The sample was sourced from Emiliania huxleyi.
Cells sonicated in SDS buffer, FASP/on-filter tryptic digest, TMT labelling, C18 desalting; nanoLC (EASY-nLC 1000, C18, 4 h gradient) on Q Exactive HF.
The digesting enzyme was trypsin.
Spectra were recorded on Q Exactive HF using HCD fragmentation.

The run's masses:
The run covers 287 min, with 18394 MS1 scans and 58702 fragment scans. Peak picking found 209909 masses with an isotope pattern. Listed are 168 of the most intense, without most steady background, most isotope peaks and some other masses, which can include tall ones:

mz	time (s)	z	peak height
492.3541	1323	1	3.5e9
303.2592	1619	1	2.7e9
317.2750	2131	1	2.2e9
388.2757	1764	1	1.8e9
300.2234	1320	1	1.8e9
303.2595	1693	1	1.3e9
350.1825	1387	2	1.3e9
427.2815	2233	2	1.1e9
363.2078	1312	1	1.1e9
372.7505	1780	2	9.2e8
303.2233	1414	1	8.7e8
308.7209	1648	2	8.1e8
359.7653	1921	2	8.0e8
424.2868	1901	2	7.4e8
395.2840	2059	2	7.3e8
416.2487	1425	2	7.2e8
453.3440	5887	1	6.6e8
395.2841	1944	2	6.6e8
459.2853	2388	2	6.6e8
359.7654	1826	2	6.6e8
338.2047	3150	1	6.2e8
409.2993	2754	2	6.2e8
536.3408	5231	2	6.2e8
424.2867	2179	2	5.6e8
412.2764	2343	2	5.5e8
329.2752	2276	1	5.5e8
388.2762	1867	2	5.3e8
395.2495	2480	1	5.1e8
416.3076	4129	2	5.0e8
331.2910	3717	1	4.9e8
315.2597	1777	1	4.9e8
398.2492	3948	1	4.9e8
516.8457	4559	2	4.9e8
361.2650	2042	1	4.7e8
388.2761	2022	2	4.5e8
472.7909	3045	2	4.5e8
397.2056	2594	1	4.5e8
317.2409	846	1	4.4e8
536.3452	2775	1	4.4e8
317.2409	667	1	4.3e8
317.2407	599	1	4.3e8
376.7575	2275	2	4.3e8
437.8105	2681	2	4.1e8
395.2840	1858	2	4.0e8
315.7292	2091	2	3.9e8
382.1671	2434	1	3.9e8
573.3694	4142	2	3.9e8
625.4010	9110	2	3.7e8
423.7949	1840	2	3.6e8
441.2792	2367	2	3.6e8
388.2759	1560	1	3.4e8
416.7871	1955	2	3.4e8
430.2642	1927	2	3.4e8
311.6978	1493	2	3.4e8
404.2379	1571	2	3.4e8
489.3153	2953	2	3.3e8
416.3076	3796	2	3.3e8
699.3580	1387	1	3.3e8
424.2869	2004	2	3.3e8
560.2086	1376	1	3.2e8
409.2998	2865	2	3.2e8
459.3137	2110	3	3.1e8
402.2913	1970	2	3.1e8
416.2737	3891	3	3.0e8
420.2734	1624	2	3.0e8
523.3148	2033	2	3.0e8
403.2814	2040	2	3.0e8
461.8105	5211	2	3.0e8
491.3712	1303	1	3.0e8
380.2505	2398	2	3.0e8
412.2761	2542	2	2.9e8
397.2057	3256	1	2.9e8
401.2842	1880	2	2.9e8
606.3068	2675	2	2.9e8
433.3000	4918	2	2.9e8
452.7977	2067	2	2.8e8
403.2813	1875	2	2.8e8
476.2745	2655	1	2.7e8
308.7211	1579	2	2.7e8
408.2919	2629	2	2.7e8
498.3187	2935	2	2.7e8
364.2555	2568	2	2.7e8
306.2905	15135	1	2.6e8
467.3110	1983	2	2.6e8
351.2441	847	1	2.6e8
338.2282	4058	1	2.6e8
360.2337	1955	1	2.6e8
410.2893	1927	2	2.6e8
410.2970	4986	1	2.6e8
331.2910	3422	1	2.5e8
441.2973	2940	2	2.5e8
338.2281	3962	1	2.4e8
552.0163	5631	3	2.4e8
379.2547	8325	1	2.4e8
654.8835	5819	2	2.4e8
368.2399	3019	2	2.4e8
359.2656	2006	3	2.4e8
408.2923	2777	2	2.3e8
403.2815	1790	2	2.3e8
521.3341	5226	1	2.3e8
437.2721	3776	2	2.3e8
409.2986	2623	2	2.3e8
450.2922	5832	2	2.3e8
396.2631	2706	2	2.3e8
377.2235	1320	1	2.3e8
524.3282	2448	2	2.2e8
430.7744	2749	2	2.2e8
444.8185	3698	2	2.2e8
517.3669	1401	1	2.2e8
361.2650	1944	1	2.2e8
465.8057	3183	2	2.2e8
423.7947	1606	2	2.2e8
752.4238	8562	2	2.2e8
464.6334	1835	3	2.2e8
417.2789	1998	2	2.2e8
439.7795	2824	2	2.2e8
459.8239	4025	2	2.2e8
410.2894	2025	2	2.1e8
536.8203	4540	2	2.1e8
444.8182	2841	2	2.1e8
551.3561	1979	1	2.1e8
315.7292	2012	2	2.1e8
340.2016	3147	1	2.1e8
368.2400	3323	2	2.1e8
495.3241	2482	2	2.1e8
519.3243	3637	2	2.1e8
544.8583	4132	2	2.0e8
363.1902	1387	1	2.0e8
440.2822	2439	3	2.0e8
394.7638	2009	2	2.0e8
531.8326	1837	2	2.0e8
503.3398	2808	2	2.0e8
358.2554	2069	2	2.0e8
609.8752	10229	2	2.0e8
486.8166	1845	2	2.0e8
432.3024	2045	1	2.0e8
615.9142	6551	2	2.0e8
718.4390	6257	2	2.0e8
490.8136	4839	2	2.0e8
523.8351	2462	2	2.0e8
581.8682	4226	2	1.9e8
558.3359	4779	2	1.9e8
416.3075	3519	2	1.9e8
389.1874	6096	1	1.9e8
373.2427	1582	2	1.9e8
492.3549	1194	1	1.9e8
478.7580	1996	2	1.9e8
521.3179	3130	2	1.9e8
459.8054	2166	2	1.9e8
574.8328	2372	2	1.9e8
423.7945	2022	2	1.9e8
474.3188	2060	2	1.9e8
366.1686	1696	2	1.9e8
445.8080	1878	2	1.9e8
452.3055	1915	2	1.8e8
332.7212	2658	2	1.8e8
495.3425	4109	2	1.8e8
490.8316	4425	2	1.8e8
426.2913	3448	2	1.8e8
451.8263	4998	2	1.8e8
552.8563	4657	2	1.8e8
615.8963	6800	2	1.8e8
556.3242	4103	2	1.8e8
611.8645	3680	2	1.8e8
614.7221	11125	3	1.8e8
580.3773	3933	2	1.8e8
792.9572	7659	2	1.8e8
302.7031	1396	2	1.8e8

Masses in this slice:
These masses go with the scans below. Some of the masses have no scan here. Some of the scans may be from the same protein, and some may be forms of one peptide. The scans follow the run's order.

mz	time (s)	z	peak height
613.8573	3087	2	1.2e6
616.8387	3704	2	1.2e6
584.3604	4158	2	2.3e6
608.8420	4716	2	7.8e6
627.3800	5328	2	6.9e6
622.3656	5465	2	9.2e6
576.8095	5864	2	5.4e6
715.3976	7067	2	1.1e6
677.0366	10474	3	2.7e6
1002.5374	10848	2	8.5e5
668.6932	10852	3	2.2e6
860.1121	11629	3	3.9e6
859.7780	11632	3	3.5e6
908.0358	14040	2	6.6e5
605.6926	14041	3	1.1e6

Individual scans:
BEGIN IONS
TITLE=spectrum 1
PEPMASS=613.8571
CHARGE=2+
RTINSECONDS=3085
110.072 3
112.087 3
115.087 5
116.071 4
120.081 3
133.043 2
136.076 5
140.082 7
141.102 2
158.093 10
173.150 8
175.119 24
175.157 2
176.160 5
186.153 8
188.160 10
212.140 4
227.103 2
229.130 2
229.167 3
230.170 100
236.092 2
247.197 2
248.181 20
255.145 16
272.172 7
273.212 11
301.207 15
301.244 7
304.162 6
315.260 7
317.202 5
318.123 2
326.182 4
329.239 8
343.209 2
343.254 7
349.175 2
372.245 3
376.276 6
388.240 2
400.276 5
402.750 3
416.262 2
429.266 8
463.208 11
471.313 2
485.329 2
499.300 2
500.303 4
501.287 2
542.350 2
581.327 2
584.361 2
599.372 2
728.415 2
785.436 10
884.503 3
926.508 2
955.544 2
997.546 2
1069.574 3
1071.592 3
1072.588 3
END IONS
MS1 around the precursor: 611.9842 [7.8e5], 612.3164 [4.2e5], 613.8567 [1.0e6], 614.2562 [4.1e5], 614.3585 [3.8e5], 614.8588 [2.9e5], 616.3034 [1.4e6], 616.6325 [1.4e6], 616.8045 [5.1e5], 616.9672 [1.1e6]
Fragment assignments:
175.119: y1
272.172: y2
343.209: y3
499.300: y5
926.508: y9
301.207: b1
429.266: b2
500.303: b3
728.415: b5
785.436: b6
884.503: b7
955.544: b8
158.093: y1-17
255.145: y2-17
326.182: y3-17
273.212: a1
112.087: immonium R-17
230.170: whole tag
Hits:
#1 [TMT6plex]-AQADLGVAPR (prob. 99%)
Protein: ATP-dependent metalloprotease FtsH (EMIHUDRAFT_69517, R1FP40)

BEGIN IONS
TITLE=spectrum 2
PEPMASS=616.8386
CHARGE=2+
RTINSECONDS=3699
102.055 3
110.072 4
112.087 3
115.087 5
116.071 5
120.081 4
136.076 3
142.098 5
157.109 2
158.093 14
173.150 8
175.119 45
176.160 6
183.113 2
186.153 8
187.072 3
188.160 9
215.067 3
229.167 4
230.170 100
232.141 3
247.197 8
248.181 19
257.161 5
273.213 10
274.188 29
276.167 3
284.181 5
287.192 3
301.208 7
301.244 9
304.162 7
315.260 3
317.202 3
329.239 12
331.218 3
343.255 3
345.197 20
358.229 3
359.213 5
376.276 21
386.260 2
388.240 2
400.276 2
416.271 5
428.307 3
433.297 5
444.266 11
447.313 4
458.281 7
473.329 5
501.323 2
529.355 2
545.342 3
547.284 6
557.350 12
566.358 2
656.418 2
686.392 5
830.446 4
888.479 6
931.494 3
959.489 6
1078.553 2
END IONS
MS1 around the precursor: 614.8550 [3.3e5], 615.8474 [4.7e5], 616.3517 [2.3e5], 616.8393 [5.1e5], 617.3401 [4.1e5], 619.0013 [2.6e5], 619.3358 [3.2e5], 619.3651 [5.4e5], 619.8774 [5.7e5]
Fragment assignments:
175.119: y1
274.188: y2
547.284: y5
888.479: y8
345.197: b1
444.266: b2
557.350: b3
686.392: b4
830.446: b6
959.489: b7
157.109: y1-18
158.093: y1-17
257.161: y2-17
317.202: a1
416.271: a2
529.355: a3
931.494: a7
102.055: immonium E
112.087: immonium R-17
230.170: whole tag
Hits:
#1 [TMT6plex]-DVLESGEVR (prob. 99%)
Protein: ATP-dependent metalloprotease FtsH (EMIHUDRAFT_69517, R1FP40)

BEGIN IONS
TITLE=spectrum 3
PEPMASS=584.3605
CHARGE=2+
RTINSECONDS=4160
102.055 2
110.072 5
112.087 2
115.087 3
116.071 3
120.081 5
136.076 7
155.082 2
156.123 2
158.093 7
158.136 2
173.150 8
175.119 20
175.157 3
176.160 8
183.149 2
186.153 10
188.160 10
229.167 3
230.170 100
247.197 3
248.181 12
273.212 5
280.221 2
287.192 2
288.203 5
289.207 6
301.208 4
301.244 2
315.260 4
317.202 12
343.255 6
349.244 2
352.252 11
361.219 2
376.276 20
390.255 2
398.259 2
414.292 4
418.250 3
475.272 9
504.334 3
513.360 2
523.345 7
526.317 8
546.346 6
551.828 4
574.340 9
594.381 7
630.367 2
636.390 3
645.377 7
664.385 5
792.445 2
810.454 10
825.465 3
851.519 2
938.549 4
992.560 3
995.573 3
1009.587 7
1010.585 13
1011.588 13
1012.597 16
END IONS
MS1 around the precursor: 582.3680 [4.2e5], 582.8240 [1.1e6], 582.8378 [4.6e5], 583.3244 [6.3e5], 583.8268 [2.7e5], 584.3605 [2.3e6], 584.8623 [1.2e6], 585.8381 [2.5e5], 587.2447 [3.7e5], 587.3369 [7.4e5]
Fragment assignments:
376.276: y1
523.345: y2
594.381: y3
851.519: y6
317.202: b1
418.250: b2
475.272: b3
574.340: b4
645.377: b5
792.445: b6
289.207: a1
390.255: a2
546.346: a4
120.081: immonium F
230.170: whole tag
Hits:
#1 [TMT6plex]-STGVAFK[TMT6plex] (prob. 99%)
Protein: ATP-dependent metalloprotease FtsH (EMIHUDRAFT_69517, R1FP40)

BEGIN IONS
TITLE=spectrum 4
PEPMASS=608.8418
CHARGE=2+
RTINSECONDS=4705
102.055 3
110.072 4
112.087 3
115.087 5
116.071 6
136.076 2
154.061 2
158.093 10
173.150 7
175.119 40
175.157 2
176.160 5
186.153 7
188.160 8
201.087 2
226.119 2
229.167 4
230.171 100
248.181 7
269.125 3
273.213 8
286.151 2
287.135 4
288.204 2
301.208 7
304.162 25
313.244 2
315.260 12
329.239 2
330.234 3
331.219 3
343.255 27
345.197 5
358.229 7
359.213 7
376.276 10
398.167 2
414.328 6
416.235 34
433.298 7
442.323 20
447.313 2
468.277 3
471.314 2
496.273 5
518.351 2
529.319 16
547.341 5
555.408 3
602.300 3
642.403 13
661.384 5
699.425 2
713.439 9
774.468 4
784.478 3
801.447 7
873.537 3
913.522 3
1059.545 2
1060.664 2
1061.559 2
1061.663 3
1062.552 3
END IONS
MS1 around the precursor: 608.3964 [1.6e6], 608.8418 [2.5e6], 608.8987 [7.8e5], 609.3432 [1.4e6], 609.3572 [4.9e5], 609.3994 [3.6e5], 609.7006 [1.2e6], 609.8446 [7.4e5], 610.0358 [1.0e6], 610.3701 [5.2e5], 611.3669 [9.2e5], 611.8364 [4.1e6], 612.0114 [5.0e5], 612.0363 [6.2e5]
Fragment assignments:
175.119: y1
304.162: y2
801.447: y7
301.208: b1
416.235: b2
529.319: b3
642.403: b4
713.439: b5
784.478: b6
913.522: b7
158.093: y1-17
286.151: y2-18
287.135: y2-17
273.213: a1
102.055: immonium E
112.087: immonium R-17
230.171: whole tag
Hits:
#1 [TMT6plex]-ADIIAAEER (prob. 99%)
Protein: Phosphoribosyl-AMP cyclohydrolase (EHUX00137_LOCUS19319, A0A7S3SFI4)

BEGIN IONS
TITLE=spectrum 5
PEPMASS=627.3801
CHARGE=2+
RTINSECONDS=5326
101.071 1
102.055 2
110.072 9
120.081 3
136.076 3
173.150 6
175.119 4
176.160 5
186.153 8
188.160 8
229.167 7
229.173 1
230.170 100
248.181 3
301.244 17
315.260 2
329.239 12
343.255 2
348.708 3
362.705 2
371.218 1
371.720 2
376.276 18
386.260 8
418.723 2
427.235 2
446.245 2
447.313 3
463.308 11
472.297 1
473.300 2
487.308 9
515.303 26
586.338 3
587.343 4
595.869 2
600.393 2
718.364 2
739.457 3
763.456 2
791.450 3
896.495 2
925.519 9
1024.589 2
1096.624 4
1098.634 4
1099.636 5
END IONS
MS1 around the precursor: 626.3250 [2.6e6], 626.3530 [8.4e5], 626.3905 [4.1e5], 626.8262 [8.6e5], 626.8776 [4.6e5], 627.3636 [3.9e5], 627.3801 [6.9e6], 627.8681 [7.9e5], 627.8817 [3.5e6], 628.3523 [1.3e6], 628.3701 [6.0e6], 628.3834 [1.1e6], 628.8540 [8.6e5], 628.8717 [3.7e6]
Fragment assignments:
376.276: y1
463.308: y2
739.457: y4
925.519: y6
329.239: b1
386.260: b2
515.303: b3
791.450: b5
301.244: a1
487.308: a3
763.456: a5
102.055: immonium E
136.076: immonium Y
230.170: whole tag
Hits:
#1 [TMT6plex]-VGEIYSK[TMT6plex] (prob. 95%)
Protein: Phosphoribosyl-AMP cyclohydrolase (EHUX00137_LOCUS19319, A0A7S3SFI4)

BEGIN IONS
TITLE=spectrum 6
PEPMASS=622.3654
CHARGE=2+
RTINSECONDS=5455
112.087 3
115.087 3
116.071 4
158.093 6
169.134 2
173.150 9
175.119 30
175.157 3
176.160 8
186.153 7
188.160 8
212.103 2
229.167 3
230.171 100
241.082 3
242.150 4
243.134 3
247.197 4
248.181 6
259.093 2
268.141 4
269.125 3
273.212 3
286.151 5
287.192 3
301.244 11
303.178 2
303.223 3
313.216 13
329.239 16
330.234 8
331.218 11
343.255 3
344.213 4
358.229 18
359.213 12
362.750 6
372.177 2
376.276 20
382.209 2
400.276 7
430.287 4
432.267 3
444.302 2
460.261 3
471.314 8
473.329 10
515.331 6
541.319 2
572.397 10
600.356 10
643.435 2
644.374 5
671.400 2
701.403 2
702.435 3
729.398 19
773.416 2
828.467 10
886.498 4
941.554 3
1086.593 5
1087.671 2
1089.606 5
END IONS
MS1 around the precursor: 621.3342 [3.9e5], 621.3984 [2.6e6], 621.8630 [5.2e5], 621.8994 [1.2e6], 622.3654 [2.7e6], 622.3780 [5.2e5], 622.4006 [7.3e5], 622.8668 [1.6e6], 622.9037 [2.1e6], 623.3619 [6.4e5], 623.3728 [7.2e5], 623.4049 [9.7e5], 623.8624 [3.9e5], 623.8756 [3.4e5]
Fragment assignments:
175.119: y1
303.178: y2
515.331: y4
644.374: y5
773.416: y6
886.498: y7
358.229: b1
471.314: b2
600.356: b3
729.398: b4
828.467: b5
941.554: b6
158.093: y1-17
286.151: y2-17
330.234: a1
701.403: a4
372.177: internal IEE
112.087: immonium R-17
230.171: whole tag
Hits:
#1 [TMT6plex]-QIEEVLQR (prob. 99%)
Protein: Uncharacterized protein (EHUX00137_LOCUS30028, A0A6V2TI02)

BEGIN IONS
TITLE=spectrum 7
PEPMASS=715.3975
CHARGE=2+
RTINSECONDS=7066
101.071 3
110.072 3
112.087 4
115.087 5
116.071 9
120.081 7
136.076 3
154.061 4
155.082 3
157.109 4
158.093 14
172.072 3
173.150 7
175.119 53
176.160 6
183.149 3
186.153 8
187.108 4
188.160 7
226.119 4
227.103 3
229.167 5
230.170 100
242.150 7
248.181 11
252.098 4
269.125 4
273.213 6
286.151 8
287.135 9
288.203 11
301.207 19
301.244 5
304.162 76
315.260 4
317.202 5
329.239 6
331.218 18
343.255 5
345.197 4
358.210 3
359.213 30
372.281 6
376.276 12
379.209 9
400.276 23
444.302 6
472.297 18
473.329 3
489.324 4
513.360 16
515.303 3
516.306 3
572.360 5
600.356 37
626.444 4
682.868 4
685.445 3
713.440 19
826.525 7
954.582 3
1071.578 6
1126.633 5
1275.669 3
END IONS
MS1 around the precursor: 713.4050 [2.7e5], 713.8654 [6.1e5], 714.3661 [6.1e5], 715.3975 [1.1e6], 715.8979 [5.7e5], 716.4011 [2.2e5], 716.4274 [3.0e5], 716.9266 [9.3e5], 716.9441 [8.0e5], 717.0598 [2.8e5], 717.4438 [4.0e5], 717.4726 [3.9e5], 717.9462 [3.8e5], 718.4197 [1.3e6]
Fragment assignments:
175.119: y1
304.162: y2
1071.578: y9
359.213: b1
472.297: b2
600.356: b3
713.440: b4
826.525: b5
954.582: b6
1126.633: b8
157.109: y1-18
158.093: y1-17
286.151: y2-18
287.135: y2-17
331.218: a1
444.302: a2
572.360: a3
685.445: a4
242.150: internal LQ
101.071: immonium Q
112.087: immonium R-17
230.170: whole tag
Hits:
#1 [TMT6plex]-ELQLLQGDER (prob. 99%)
Protein: Uncharacterized protein (EHUX00137_LOCUS30028, A0A6V2TI02)

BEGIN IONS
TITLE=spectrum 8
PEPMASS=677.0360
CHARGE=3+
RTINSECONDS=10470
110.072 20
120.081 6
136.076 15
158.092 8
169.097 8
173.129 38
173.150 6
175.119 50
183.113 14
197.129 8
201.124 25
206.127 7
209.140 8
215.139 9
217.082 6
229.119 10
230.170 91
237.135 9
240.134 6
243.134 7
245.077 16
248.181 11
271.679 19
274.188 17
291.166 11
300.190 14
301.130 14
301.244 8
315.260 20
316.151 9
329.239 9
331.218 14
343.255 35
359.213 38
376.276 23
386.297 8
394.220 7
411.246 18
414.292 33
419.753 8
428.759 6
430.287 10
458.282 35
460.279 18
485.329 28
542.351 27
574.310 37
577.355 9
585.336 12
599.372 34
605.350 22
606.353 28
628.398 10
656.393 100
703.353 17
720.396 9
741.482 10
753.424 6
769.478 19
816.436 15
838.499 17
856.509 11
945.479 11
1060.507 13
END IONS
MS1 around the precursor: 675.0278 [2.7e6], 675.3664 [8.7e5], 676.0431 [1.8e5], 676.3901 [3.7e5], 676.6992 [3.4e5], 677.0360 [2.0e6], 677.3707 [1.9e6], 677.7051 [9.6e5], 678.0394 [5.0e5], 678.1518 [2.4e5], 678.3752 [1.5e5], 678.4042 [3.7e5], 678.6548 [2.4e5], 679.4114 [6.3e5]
Fragment assignments:
175.119: y1
274.188: y2
411.246: y3
206.127: y3^2
574.310: y4
703.353: y5
816.436: y6
945.479: y7
1060.507: y8
343.255: b1
414.292: b2
485.329: b3
542.351: b4
599.372: b5
656.393: b6
769.478: b7
856.509: b8
158.092: y1-17
394.220: y3-17
838.499: b8-18
315.260: a1
386.297: a2
628.398: a6
741.482: a7
173.129: internal LS-28
183.113: internal LS-18
201.124: internal LS
209.140: internal HV-28
215.139: internal EL-28
217.082: internal DE-28
229.119: internal LD
237.135: internal HV
243.134: internal EL
245.077: internal DE
301.130: internal YH
316.151: internal SLD
110.072: immonium H
136.076: immonium Y
230.170: whole tag
Hits:
#1 [TMT6plex]-LAAGGGLSLDELEYHVR (prob. 99%)
Protein: Uncharacterized protein (EHUX00137_LOCUS30028, A0A6V2TI02)

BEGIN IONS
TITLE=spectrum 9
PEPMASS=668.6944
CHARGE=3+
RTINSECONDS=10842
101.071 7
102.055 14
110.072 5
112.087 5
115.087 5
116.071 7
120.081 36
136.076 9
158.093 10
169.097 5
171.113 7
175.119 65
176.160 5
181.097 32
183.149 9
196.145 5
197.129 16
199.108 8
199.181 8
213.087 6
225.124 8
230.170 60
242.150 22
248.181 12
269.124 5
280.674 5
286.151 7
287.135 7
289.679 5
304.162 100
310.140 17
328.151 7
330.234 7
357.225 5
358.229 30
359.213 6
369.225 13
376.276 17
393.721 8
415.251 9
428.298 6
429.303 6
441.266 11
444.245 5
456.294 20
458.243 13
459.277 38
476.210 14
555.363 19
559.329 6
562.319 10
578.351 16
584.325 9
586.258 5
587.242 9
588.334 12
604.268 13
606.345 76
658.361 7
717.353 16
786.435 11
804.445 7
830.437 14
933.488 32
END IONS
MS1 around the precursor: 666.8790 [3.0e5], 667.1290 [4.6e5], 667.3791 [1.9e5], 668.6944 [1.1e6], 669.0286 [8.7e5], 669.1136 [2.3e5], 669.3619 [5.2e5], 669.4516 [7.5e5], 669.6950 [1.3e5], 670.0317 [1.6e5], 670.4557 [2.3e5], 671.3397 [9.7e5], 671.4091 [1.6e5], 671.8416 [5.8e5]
Against scan 7, this peptide measures about 574.28 Da heavier. Recurring here: that scan's y1 and y2. Shifted by that mass: scan 7's b1 to 933.488 (b6 here).
Fragment assignments:
175.119: y1
304.162: y2
476.210: y4
604.268: y5
717.353: y6
830.437: y7
358.229: b1
459.277: b2
606.345: b3
804.445: b5
933.488: b6
158.093: y1-17
286.151: y2-18
287.135: y2-17
586.258: y5-18
587.242: y5-17
441.266: b2-18
588.334: b3-18
786.435: b5-18
330.234: a1
578.351: a3
171.113: internal PT-28
181.097: internal PT-18
199.108: internal PT
242.150: internal LQ
310.140: internal PTE-18
328.151: internal PTE
101.071: immonium Q
102.055: immonium E
112.087: immonium R-17
120.081: immonium F
230.170: whole tag
Hits:
#1 [TMT6plex]-QTFPTELQLLQGDER (prob. 99%)
Protein: Uncharacterized protein (EHUX00137_LOCUS30028, A0A6V2TI02)

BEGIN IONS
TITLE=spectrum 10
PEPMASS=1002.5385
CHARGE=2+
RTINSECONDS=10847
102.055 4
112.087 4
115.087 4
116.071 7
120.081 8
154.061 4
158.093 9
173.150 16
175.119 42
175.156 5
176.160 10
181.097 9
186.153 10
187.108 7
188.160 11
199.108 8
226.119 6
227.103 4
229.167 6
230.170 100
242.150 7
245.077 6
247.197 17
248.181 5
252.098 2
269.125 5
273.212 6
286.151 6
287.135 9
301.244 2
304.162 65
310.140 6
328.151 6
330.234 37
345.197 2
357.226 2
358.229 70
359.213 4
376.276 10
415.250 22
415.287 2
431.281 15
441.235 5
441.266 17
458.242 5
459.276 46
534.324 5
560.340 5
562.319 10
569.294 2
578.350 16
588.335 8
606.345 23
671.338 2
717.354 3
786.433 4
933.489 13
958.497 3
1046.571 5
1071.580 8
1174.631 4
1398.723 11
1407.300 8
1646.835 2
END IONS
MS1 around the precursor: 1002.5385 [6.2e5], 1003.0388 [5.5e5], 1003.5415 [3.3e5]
The same neutral mass as scan 9, in a different charge state and at about the same time. Shared peaks include that scan's b1, b2, b3, b6, y1, y2 and y6.
Fragment assignments:
175.119: y1
304.162: y2
717.354: y6
958.497: y8
1071.580: y9
1398.723: y12
1646.835: y14
358.229: b1
459.276: b2
606.345: b3
933.489: b6
1046.571: b7
1174.631: b8
158.093: y1-17
286.151: y2-18
287.135: y2-17
441.266: b2-18
588.335: b3-18
786.433: b5-18
330.234: a1
431.281: a2
578.350: a3
181.097: internal PT-18
199.108: internal PT
242.150: internal LQ
245.077: internal DE
310.140: internal PTE-18
328.151: internal PTE
441.235: internal PTEL
569.294: internal PTELQ
102.055: immonium E
112.087: immonium R-17
120.081: immonium F
230.170: whole tag
Hits:
#1 [TMT6plex]-QTFPTELQLLQGDER (prob. 99%)
Protein: Uncharacterized protein (EHUX00137_LOCUS30028, A0A6V2TI02)

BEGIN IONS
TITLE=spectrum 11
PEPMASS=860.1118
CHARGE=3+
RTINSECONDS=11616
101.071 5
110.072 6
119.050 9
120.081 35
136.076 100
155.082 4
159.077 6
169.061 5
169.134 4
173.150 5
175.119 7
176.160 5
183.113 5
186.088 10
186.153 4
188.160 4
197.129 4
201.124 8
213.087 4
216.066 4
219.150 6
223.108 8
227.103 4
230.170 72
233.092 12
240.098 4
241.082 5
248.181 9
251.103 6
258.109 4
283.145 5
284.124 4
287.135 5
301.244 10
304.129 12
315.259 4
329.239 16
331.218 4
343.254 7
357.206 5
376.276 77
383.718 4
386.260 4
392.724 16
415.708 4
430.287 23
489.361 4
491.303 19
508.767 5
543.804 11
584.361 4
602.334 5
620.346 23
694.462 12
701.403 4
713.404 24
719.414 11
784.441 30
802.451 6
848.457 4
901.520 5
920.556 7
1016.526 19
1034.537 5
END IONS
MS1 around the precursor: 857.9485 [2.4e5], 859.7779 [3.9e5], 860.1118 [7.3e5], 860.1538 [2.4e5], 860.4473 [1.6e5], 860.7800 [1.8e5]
Fragment assignments:
376.276: y1
491.303: y2
620.346: y3
719.414: y4
848.457: y5
329.239: b1
430.287: b2
584.361: b4
713.404: b5
784.441: b6
1034.537: b8
602.334: y3-18
701.403: y4-18
1016.526: b8-18
301.244: a1
155.082: internal PG
159.077: internal TG
183.113: internal VT-18
186.088: internal GQ
201.124: internal VT
223.108: internal YS-28
233.092: internal YS-18
240.098: internal QE-18
251.103: internal YS
258.109: internal QE
284.124: internal PGE
287.135: internal TGQ
101.071: immonium Q
120.081: immonium F
136.076: immonium Y
230.170: whole tag
Hits:
#1 [TMT6plex]-VTPGEAYSYFVTGQEVEDK[TMT6plex] picked at isotope +1 (prob. 99%)
Protein: Phosphoribosyl-AMP cyclohydrolase (EHUX00137_LOCUS19319, A0A7S3SFI4)

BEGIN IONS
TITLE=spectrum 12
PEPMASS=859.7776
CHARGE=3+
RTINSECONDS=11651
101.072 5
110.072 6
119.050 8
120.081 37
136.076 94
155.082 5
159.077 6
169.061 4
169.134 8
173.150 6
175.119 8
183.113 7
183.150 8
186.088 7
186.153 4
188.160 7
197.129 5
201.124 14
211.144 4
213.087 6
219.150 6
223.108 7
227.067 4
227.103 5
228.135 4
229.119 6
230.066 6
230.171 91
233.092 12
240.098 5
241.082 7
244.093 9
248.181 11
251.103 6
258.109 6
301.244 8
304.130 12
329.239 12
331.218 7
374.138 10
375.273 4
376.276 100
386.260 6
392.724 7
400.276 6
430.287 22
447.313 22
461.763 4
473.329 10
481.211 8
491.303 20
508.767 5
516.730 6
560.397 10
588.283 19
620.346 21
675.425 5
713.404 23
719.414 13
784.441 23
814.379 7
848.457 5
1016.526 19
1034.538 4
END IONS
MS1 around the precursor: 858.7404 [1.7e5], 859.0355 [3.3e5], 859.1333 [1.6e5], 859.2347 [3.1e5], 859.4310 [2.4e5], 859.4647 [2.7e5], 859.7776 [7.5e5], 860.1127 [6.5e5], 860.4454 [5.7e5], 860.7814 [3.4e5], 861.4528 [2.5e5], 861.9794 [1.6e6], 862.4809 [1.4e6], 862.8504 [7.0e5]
Fragment assignments:
376.276: y1
491.303: y2
620.346: y3
719.414: y4
848.457: y5
329.239: b1
430.287: b2
713.404: b5
784.441: b6
1034.538: b8
1016.526: b8-18
301.244: a1
155.082: internal PG
159.077: internal TG
183.113: internal VT-18
186.088: internal GQ
201.124: internal VT
223.108: internal YS-28
229.119: internal EV
233.092: internal YS-18
240.098: internal QE-18
251.103: internal YS
258.109: internal QE
101.072: immonium Q
120.081: immonium F
136.076: immonium Y
230.171: whole tag
Hits:
#1 [TMT6plex]-VTPGEAYSYFVTGQEVEDK[TMT6plex] (prob. 99%)
Protein: Phosphoribosyl-AMP cyclohydrolase (EHUX00137_LOCUS19319, A0A7S3SFI4)

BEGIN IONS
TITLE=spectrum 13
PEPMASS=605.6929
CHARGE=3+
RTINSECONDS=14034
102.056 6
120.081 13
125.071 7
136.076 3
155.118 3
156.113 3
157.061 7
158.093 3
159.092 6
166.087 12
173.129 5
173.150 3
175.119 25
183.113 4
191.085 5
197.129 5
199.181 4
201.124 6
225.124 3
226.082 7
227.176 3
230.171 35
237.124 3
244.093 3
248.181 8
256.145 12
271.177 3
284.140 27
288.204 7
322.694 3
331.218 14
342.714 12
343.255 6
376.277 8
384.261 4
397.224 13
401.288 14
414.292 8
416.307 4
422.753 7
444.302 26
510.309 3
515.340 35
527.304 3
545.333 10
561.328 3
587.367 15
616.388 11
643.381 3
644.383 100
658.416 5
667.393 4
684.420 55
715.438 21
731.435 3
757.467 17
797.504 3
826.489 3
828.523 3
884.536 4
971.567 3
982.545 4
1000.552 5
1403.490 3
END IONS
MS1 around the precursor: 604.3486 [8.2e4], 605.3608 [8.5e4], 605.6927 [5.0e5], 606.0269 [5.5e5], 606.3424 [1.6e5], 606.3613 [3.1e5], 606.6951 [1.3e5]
Fragment assignments:
175.119: y1
288.204: y2
401.288: y3
587.367: y4
684.420: y5
342.714: y5^2
797.504: y6
884.536: y7
971.567: y8
331.218: b1
444.302: b2
515.340: b3
644.383: b4
757.467: b5
158.093: y1-17
271.177: y2-17
384.261: y3-17
667.393: y5-17
826.489: b6-18
1000.552: b8-18
416.307: a2
616.388: a4
173.129: internal LS-28
183.113: internal LS-18
199.181: internal LL-28
201.124: internal LS
227.176: internal LL
256.145: internal PW-28
284.140: internal PW
397.224: internal LPW
510.309: internal LPWL
102.056: immonium E
159.092: immonium W
230.171: whole tag
Hits:
#1 [TMT6plex]-TIAELSSSLPWLLR (prob. 99%)
Protein: Uncharacterized protein (EHUX00137_LOCUS30028, A0A6V2TI02)

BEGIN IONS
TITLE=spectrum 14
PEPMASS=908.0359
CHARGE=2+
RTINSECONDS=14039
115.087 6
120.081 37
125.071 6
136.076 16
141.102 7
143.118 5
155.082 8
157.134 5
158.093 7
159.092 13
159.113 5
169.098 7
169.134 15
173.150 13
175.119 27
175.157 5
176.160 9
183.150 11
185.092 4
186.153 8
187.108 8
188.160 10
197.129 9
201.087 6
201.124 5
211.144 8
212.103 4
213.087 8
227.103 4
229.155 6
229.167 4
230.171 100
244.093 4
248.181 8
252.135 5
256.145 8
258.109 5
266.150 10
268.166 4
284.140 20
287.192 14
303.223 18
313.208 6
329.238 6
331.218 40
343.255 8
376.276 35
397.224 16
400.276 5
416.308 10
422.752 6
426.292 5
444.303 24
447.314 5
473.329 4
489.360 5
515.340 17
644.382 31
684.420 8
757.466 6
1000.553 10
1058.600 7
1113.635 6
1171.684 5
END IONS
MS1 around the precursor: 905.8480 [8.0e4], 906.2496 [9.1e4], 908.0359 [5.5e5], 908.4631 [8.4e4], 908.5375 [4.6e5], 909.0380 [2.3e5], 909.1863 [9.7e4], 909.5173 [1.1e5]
The same neutral mass as scan 13, at another charge and at about the same time. Shared peaks include scan 13's b1, b2, b3, b4, b5, y1 and y5.
Fragment assignments:
175.119: y1
684.420: y5
1058.600: y9
1171.684: y10
331.218: b1
444.303: b2
515.340: b3
644.382: b4
757.466: b5
158.093: y1-17
426.292: b2-18
1000.553: b8-18
1113.635: b9-18
303.223: a1
416.308: a2
397.224: internal LPW
159.092: immonium W
230.171: whole tag
Hits:
#1 [TMT6plex]-TIAELSSSLPWLLR (prob. 99%)
Protein: Uncharacterized protein (EHUX00137_LOCUS30028, A0A6V2TI02)

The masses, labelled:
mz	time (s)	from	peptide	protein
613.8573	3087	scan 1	[TMT6plex]-AQADLGVAPR	ATP-dependent metalloprotease FtsH (R1FP40)
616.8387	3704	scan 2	[TMT6plex]-DVLESGEVR	ATP-dependent metalloprotease FtsH (R1FP40)
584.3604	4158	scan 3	[TMT6plex]-STGVAFK[TMT6plex]	ATP-dependent metalloprotease FtsH (R1FP40)
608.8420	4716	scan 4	[TMT6plex]-ADIIAAEER	Phosphoribosyl-AMP cyclohydrolase (A0A7S3SFI4)
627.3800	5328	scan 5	[TMT6plex]-VGEIYSK[TMT6plex]	Phosphoribosyl-AMP cyclohydrolase (A0A7S3SFI4)
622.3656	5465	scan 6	[TMT6plex]-QIEEVLQR	Uncharacterized protein (A0A6V2TI02)
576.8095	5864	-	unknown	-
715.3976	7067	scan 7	[TMT6plex]-ELQLLQGDER	Uncharacterized protein (A0A6V2TI02)
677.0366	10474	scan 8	[TMT6plex]-LAAGGGLSLDELEYHVR	Uncharacterized protein (A0A6V2TI02)
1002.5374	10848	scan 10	[TMT6plex]-QTFPTELQLLQGDER	Uncharacterized protein (A0A6V2TI02)
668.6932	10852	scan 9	[TMT6plex]-QTFPTELQLLQGDER	Uncharacterized protein (A0A6V2TI02)
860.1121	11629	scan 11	[TMT6plex]-VTPGEAYSYFVTGQEVEDK[TMT6plex] picked at isotope +1	Phosphoribosyl-AMP cyclohydrolase (A0A7S3SFI4)
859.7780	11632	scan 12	[TMT6plex]-VTPGEAYSYFVTGQEVEDK[TMT6plex]	Phosphoribosyl-AMP cyclohydrolase (A0A7S3SFI4)
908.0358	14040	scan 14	[TMT6plex]-TIAELSSSLPWLLR	Uncharacterized protein (A0A6V2TI02)
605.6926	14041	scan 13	[TMT6plex]-TIAELSSSLPWLLR	Uncharacterized protein (A0A6V2TI02)

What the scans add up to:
- Scans 1, 2 and 3: 3 peptides of ATP-dependent metalloprotease FtsH (EMIHUDRAFT_69517, R1FP40). These scans cover residues 62-70, 113-122 and 195-201 of its 676 residues.
- Scans 4, 5, 11 and 12: 3 peptides of Phosphoribosyl-AMP cyclohydrolase (EHUX00137_LOCUS19319, A0A7S3SFI4). These scans cover residues 84-92, 100-106 and 143-161 of its 306 residues.
- Scans 6, 7, 8, 9, 10, 13 and 14: 5 peptides of Uncharacterized protein (EHUX00137_LOCUS30028, A0A6V2TI02). These scans cover residues 85-99, 111-127, 163-176 and 221-228 of its 313 residues.